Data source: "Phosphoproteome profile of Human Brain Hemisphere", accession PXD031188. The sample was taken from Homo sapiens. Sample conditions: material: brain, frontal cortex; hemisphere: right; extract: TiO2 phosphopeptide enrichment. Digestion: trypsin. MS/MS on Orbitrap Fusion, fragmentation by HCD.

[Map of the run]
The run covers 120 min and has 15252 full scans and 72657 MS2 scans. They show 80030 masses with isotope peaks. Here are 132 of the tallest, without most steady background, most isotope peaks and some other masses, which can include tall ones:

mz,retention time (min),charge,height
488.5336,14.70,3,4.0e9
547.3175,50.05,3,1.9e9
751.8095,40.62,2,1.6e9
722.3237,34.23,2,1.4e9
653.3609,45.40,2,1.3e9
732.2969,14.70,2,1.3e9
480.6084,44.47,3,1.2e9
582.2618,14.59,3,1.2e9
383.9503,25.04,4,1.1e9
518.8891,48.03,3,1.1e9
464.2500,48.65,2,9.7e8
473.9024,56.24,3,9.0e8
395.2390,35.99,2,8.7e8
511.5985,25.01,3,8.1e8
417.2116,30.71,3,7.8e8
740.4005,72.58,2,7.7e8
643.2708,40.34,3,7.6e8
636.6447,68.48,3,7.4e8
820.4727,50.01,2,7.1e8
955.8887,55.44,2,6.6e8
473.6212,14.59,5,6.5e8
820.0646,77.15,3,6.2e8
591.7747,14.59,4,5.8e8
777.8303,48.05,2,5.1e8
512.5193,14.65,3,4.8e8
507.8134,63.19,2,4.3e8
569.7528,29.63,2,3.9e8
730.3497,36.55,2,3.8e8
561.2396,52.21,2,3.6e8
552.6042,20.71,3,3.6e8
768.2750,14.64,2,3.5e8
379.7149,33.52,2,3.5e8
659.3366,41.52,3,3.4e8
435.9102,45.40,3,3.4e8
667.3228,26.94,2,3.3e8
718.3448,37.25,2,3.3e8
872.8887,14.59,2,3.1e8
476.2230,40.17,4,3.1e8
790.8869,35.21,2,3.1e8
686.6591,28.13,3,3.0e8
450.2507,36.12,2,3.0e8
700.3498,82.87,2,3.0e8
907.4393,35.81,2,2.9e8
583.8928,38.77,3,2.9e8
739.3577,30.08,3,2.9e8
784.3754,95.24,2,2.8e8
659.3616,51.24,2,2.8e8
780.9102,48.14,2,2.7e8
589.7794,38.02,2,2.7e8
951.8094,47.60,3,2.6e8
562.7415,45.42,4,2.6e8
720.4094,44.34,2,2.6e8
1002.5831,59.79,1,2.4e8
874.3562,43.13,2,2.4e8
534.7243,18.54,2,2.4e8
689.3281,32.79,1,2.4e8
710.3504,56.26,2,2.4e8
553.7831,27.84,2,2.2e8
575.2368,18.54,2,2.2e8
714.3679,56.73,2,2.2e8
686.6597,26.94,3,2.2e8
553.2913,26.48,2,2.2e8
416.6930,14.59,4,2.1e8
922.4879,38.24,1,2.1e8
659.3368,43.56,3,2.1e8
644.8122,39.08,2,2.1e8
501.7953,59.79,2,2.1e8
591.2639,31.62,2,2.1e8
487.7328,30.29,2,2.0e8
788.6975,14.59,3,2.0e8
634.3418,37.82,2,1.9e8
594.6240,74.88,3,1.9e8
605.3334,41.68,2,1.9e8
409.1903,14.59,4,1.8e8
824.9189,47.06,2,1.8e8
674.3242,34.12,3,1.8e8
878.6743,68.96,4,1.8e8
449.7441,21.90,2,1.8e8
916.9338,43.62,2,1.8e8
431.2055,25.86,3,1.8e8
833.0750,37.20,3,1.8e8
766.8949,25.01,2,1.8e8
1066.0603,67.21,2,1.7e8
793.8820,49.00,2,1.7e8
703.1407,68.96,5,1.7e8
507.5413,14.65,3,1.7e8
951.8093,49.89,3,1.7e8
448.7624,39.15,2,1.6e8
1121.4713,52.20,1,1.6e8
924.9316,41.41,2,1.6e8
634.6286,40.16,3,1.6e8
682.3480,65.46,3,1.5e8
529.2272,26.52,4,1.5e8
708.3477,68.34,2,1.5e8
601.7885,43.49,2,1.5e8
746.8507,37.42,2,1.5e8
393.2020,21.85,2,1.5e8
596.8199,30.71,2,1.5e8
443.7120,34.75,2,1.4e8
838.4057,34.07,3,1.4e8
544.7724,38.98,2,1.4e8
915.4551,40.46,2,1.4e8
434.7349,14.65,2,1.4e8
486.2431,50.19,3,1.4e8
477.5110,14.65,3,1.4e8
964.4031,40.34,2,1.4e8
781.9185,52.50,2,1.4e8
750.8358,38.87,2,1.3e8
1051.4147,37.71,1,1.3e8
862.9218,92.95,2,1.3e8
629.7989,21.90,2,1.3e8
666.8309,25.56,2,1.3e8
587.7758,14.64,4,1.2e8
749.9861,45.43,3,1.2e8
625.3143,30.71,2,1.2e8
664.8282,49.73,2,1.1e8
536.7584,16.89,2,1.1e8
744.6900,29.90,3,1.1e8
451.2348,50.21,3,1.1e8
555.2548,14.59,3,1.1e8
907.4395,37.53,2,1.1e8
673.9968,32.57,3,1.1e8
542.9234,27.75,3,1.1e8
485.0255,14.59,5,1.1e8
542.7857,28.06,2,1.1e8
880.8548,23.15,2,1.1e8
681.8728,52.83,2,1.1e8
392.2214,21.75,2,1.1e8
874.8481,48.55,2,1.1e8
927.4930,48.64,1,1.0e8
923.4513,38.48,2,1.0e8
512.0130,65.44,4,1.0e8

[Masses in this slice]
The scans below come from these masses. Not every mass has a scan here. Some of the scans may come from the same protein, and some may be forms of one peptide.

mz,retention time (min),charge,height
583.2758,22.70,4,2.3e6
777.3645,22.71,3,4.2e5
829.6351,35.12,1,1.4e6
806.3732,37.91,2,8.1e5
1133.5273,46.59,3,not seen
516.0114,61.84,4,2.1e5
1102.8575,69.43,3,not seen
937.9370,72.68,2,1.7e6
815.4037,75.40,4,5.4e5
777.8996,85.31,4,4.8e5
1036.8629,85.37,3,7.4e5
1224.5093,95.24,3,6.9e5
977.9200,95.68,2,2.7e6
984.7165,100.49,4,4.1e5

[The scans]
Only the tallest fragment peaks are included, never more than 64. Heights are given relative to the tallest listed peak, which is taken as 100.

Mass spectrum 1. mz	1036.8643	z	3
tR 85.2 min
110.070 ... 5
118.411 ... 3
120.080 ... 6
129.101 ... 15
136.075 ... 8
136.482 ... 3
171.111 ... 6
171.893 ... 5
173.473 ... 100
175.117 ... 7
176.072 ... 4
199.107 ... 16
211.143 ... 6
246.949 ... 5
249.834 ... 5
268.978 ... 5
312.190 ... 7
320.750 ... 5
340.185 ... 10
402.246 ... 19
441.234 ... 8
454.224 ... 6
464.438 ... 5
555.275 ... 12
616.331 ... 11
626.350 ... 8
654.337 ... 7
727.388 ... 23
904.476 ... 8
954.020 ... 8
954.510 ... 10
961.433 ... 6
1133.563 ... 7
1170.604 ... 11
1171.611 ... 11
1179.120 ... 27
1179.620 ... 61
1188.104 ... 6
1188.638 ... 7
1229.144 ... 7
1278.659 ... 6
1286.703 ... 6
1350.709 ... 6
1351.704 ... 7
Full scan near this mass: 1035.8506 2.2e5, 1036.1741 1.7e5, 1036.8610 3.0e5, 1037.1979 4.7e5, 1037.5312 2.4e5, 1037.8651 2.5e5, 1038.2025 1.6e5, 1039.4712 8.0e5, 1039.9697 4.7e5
Fragment assignments: 175.117: y1 | 402.246: y3 | 616.331: y5 | 727.388: y12 2+ | 954.020: y16 2+ | 199.107: b2 | 312.190: b3 | 441.234: b4 | 555.275: b5 | 654.337: b6 | 954.510: y8-H2O | 1170.604: y20-H2O 2+ | 1179.120: y21-H3PO4 2+ | 171.111: a2 | 626.350: a6 | 340.185: int PLE | 1179.620: y21-H3PO4 2+ M+1
Possible sequences:
1. TPLENVPGNLS[Phospho]PIKDPDRLLQDVDINR [0.90]
Source protein: Neurobeachin (NBEA, Q8NFP9)

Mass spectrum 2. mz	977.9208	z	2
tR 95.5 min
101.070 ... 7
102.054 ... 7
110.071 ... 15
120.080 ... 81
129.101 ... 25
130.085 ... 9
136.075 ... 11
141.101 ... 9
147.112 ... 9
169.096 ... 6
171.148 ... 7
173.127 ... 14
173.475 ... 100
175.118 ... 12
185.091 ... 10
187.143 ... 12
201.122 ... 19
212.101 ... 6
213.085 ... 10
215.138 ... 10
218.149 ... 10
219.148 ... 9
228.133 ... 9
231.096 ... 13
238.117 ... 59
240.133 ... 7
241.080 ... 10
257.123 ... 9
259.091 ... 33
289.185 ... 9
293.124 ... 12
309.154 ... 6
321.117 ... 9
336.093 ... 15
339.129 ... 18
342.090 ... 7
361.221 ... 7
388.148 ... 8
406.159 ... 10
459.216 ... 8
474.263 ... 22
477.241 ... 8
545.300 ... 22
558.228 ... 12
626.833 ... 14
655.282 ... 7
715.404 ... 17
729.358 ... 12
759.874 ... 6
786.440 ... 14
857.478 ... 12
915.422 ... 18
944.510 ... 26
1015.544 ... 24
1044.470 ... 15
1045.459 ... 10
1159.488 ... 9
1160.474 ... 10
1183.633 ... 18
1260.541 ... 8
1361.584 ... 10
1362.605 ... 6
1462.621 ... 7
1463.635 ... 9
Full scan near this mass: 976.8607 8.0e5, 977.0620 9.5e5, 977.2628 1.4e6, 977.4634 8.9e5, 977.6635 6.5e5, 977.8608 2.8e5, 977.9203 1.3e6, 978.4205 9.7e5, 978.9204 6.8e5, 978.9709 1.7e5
Fragment assignments: 147.112: y1 | 218.149: y2 | 289.185: y3 | 474.263: y5 | 545.300: y6 | 715.404: y8 | 786.440: y9 | 857.478: y10 | 944.510: y11 | 1015.544: y12 | 1183.633: y14 | 129.101: y1-H2O | 130.085: y1-NH3 | 201.122: y2-NH3 | 626.833: y15-H3PO4 2+ | 339.129: b4-H3PO4 | 240.133: int APA | 257.123: int AGQ | 336.093: int S[Phospho]AP | 101.070: imm Q
Possible sequences:
1. [Gln->pyro-Glu]-QSS[Phospho]APAS[Phospho]PAASAAGLAGQAAK [0.55]
2. [Gln->pyro-Glu]-QS[Phospho]SAPAS[Phospho]PAASAAGLAGQAAK [0.45]
Source protein: Isoform 5 of Calcium/calmodulin-dependent protein kinase type II subunit gamma (CAMK2G, Q13555-5) (or a close relative)

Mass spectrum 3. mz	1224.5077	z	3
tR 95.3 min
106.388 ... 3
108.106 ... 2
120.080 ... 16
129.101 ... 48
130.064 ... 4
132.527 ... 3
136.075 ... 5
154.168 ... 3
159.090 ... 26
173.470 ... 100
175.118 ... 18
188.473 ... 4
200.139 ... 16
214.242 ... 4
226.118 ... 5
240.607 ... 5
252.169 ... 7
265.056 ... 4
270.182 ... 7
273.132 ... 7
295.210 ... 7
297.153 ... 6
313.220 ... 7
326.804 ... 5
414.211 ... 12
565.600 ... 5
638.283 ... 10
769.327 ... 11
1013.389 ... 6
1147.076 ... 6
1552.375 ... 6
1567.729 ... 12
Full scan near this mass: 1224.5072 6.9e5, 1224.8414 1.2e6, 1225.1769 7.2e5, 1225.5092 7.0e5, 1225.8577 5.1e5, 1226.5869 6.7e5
Fragment assignments: 175.118: y1 | 638.283: y5 | 769.327: y6 | 1013.389: y8 | 200.139: b2 | 313.220: b3 | 295.210: b3-H2O | 414.211: int LNW | 120.080: imm F | 159.090: imm W
Possible sequences:
1. AKLNWLSVDFNNWKDWEDDS[Phospho]DEDMSNFDR [0.40]
2. AKLNWLS[Phospho]VDFNNWKDWEDDSDEDMSNFDR [0.20]
3. anything else [0.40]
Source protein: Prostaglandin E synthase 3 (PTGES3, Q15185), if the peptide is right

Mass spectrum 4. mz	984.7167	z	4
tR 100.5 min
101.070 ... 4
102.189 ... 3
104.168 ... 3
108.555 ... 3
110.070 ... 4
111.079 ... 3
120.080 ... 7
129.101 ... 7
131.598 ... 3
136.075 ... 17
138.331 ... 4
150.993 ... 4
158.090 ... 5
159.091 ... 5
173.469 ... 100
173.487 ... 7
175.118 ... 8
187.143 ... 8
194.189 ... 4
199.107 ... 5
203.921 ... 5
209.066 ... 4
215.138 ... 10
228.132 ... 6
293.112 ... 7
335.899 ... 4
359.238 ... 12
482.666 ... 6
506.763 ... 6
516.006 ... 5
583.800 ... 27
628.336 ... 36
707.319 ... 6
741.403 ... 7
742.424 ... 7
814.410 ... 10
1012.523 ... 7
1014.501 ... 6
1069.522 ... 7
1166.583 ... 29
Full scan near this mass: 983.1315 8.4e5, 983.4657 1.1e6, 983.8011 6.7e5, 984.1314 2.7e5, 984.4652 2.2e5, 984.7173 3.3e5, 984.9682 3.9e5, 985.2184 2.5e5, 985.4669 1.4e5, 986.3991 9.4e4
Fragment assignments: 175.118: y1 | 359.238: y3 | 628.336: y6 | 814.410: y7 | 1012.523: y9 | 506.763: y9 2+ | 1069.522: y10 | 1166.583: y11 | 583.800: y11 2+ | 215.138: b2 | 707.319: b6 | 158.090: y1-NH3 | 187.143: a2 | 199.107: int PT | 228.132: int QV | 293.112: int YE | 101.070: imm Q | 136.075: imm Y | 159.091: imm W
Possible sequences:
1. TLYEEAEEANDLSQQVANLAIS[Phospho]PTTPGPTWPGDALR as its M+1 isotope [0.45]
2. TLYEEAEEANDLSQQVANLAISPTT[Phospho]PGPTWPGDALR as its M+1 isotope [0.20]
3. TLYEEAEEANDLS[Phospho]QQVANLAISPTTPGPTWPGDALR as its M+1 isotope [0.15]
4. TLYEEAEEANDLSQQVANLAISPT[Phospho]TPGPTWPGDALR as its M+1 isotope [0.05]
Source protein: Neurochondrin (NCDN, Q9UBB6)

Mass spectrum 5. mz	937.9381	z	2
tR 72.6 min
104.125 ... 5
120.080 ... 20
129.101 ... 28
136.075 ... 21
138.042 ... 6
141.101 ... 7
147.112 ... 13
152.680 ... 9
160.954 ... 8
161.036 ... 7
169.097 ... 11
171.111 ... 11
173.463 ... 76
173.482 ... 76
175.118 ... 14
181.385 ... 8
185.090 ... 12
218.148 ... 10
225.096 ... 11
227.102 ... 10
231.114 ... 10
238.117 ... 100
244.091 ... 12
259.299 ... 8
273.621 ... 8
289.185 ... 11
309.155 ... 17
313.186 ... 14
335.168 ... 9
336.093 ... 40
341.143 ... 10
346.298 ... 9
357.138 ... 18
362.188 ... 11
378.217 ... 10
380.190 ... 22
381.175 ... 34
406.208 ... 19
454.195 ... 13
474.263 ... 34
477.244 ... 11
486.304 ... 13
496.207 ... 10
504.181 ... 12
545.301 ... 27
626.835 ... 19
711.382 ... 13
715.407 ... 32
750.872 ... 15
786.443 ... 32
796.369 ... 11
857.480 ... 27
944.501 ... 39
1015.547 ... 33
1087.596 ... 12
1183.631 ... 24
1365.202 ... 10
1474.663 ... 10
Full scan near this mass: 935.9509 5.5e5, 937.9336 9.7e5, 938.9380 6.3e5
Fragment assignments: 147.112: y1 | 218.148: y2 | 289.185: y3 | 474.263: y5 | 545.301: y6 | 715.407: y8 | 786.443: y9 | 857.480: y10 | 944.501: y11 | 1015.547: y12 | 1183.631: y14 | 357.138: b4 | 454.195: b5 | 129.101: y1-H2O | 626.835: y15-H3PO4 2+ | 313.186: int AAGL | 336.093: int PAS[Phospho] | 504.181: int PAS[Phospho]PA
Possible sequences:
1. [Gln->pyro-Glu]-QSSAPAS[Phospho]PAASAAGLAGQAAK [0.99]
Source protein: Isoform 5 of Calcium/calmodulin-dependent protein kinase type II subunit gamma (CAMK2G, Q13555-5) (or a close relative)

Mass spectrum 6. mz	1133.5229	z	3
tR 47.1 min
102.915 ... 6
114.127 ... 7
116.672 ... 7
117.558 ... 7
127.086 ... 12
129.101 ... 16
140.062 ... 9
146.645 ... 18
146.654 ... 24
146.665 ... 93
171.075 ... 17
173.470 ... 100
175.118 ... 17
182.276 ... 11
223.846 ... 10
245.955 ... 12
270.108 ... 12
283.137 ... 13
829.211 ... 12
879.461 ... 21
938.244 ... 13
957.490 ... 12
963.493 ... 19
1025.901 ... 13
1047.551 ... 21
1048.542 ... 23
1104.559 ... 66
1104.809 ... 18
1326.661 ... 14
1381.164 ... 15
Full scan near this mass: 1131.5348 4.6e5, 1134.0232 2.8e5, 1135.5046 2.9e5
Fragment assignments: none made
Possible sequences: none found

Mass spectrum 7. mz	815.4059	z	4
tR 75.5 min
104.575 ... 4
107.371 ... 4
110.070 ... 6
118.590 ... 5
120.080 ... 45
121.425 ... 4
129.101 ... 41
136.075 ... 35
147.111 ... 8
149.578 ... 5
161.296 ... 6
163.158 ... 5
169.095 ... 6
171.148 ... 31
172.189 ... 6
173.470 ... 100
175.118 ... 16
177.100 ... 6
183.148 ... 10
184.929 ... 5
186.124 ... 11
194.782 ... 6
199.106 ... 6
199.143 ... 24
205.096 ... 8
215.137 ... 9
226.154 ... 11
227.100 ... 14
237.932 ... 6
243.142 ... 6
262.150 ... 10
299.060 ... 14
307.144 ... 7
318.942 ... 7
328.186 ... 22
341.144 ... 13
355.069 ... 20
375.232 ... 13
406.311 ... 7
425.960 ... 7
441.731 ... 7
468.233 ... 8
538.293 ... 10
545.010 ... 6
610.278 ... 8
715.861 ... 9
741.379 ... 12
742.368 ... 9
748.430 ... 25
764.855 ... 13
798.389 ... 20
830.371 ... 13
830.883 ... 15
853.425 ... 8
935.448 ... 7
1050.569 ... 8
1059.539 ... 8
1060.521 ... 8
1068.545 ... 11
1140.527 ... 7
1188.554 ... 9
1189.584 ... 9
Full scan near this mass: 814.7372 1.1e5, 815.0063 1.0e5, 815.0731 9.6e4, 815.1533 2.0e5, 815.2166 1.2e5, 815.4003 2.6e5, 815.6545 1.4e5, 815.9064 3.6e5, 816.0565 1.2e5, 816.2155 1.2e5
Fragment assignments: 175.118: y1 | 262.150: y2 | 375.232: y3 | 538.293: y4 | 748.430: y6 | 764.855: y13 2+ | 830.371: y14 2+ | 1188.554: y21 2+ | 199.143: b2 | 328.186: b3 | 1068.545: b10 | 1059.539: y9-H3PO4 | 715.861: y13-H3PO4 2+ | 741.379: b14-H2O 2+ | 171.148: a2 | 243.142: int GGK | 120.080: imm F | 136.075: imm Y
Possible sequences:
1. VVELPKTDEGLGFNVMGGKEQNS[Phospho]PIYISR as its M+1 isotope [0.90]
Source protein: Protein lin-7 homolog A (LIN7A, O14910)

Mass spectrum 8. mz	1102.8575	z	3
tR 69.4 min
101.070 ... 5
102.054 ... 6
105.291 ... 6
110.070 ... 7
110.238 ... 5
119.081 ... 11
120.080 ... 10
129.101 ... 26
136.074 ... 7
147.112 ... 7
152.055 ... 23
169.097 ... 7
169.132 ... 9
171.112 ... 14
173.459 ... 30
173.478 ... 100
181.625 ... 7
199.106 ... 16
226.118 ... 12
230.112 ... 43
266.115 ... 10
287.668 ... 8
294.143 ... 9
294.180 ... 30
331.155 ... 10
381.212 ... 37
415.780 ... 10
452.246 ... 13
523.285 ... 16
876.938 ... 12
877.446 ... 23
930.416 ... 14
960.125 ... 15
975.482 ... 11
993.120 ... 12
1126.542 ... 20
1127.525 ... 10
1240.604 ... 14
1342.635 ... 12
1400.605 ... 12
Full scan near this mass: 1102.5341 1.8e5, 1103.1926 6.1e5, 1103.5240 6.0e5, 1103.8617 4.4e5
Fragment assignments: 147.112: y1 | 294.180: y2 | 381.212: y3 | 452.246: y4 | 523.285: y5 | 930.416: y8 | 1126.542: y10 | 230.112: b2 | 129.101: y1-H2O | 101.070: imm Q | 102.054: imm E | 120.080: imm F | 136.074: imm Y
Possible sequences:
1. TQTPPVSPAPQPTEERLPSS[Phospho]PVYEDAASFK [0.50]
2. TQTPPVS[Phospho]PAPQPTEERLPSSPVYEDAASFK [0.20]
3. TQTPPVSPAPQPTEERLPS[Phospho]SPVYEDAASFK [0.10]
4. anything else [0.20]
Source protein: Src substrate cortactin (CTTN, Q14247)

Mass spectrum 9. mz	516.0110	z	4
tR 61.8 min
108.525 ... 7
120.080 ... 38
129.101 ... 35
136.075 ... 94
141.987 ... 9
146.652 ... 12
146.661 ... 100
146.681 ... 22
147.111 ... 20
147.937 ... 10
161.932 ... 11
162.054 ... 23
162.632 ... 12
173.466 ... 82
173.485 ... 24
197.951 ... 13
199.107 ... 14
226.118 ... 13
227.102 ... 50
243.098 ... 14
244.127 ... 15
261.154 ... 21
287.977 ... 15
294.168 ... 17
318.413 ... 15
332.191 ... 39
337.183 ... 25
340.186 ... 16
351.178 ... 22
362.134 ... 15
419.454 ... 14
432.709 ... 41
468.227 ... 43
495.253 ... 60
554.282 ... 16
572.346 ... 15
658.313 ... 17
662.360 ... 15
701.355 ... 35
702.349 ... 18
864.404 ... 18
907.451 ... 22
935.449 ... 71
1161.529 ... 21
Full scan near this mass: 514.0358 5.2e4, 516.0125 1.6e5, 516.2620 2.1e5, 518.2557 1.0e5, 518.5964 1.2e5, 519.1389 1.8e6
Fragment assignments: 147.111: y1 | 261.154: y2 | 935.449: y8 | 468.227: y8 2+ | 864.404: b8 | 432.709: b8 2+ | 129.101: y1-H2O | 244.127: y2-NH3 | 120.080: imm F | 136.075: imm Y
Possible sequences:
1. KGVDETYAFLTM[Oxidation]TPDINK as its M+2 isotope [0.45]
2. KGVDETYAFLTMTP[Oxidation]DINK as its M+2 isotope [0.15]
3. anything else [0.40]
Source protein: Leucine-rich repeat transmembrane protein CCDC168 (CCDC168, Q8NDH2), if the peptide is right

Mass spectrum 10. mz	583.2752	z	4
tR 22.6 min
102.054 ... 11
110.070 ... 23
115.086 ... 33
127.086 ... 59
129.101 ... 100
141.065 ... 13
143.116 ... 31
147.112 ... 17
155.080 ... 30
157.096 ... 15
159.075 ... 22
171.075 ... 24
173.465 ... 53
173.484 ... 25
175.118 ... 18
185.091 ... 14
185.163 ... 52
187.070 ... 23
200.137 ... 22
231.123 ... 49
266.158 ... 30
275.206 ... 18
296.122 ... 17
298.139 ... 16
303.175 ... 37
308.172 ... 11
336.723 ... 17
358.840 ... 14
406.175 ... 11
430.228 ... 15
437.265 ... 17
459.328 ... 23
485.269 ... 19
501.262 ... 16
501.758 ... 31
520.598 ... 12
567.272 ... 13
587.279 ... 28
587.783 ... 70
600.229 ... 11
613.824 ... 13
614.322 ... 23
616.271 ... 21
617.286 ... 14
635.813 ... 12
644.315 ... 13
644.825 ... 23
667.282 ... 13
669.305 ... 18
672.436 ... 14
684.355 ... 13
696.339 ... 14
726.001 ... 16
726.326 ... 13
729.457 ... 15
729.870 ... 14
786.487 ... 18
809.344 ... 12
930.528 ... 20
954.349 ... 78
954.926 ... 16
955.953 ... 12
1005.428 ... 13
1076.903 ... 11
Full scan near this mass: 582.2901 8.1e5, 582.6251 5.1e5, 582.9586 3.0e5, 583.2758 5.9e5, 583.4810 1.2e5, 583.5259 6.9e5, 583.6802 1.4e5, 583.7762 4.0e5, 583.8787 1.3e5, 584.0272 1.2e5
Fragment assignments: 147.112: y1 | 275.206: y2 | 459.328: y4 | 672.436: y7 | 336.723: y7 2+ | 729.457: y8 | 786.487: y9 | 437.265: y10 2+ | 930.528: y11 | 266.158: b2 | 129.101: y1-H2O | 684.355: y16-H3PO4 2+ | 1005.428: b11-H3PO4 | 616.271: b13-H3PO4 2+ | 809.344: b19-H3PO4 2+ | 102.054: imm E | 110.070: imm H
Possible sequences:
1. KHPGGGESDAS[Phospho]PEAGSGGGGVALKK [0.85]
2. KHPGGGES[Phospho]DASPEAGSGGGGVALKK [0.10]
Source protein: Large neutral amino acids transporter small subunit 2 (SLC7A8, Q9UHI5)

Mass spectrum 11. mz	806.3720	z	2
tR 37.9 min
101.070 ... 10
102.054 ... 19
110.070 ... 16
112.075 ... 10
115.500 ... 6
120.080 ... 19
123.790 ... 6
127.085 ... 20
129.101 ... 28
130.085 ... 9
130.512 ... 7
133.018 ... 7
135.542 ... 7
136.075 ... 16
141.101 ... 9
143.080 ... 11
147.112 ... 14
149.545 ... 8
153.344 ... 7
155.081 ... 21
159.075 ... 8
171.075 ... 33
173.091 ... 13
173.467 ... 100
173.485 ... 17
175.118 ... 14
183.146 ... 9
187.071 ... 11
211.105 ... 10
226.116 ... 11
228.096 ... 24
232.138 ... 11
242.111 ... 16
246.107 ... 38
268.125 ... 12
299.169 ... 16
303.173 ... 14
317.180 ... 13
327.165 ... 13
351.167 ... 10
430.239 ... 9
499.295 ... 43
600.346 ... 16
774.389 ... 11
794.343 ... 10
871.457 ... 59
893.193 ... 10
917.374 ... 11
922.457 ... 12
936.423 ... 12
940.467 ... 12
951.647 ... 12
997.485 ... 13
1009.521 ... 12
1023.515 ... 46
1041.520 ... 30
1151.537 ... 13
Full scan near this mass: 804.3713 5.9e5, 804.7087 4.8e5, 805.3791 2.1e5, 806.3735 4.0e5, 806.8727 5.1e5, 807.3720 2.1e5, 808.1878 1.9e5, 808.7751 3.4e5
Fragment assignments: 175.118: y1 | 232.138: y2 | 303.173: y3 | 499.295: y5 | 600.346: y6 | 871.457: y9 | 159.075: b2 | 246.107: b3 | 1041.520: y11-H3PO4 | 228.096: b3-H2O | 327.165: b4-H2O | 101.070: imm Q
Possible sequences:
1. TGSVQTS[Phospho]PSSTPVAGR [0.95]
Source protein: Regulating synaptic membrane exocytosis protein 2 (RIMS2, Q9UQ26)

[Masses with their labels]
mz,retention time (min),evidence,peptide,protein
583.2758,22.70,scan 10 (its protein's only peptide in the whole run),KHPGGGESDAS[Phospho]PEAGSGGGGVALKK (site uncertain),SLC7A8 (rests on one peptide)
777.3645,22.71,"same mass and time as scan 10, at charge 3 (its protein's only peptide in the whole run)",KHPGGGESDAS[Phospho]PEAGSGGGGVALKK (site uncertain),SLC7A8 (rests on one peptide)
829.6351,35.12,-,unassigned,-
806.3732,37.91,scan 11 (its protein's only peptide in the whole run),TGSVQTS[Phospho]PSSTPVAGR,RIMS2 (rests on one peptide)
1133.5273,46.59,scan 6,unassigned,-
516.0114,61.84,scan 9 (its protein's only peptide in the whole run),KGVDETYAFLTM[Oxidation]TPDINK as its M+2 isotope (only a guess),"CCDC168, if the peptide is right (rests on one peptide)"
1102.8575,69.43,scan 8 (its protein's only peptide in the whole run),TQTPPVSPAPQPTEERLPSS[Phospho]PVYEDAASFK (site uncertain),CTTN (rests on one peptide)
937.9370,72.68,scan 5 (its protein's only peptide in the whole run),[Gln->pyro-Glu]-QSSAPAS[Phospho]PAASAAGLAGQAAK,CAMK2G (or a close relative) (rests on one peptide)
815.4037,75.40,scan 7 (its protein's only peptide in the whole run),VVELPKTDEGLGFNVMGGKEQNS[Phospho]PIYISR as its M+1 isotope,LIN7A (rests on one peptide)
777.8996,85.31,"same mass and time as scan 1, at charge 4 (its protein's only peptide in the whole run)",TPLENVPGNLS[Phospho]PIKDPDRLLQDVDINR,NBEA (rests on one peptide)
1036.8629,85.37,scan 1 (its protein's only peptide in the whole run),TPLENVPGNLS[Phospho]PIKDPDRLLQDVDINR,NBEA (rests on one peptide)
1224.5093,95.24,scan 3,AKLNWLSVDFNNWKDWEDDS[Phospho]DEDMSNFDR (only a guess),"PTGES3, if the peptide is right"
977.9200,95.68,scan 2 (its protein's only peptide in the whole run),[Gln->pyro-Glu]-QSS[Phospho]APAS[Phospho]PAASAAGLAGQAAK (site uncertain),CAMK2G (or a close relative) (rests on one peptide)
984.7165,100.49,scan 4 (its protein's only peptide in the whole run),TLYEEAEEANDLSQQVANLAIS[Phospho]PTTPGPTWPGDALR as its M+1 isotope (site uncertain),NCDN (rests on one peptide)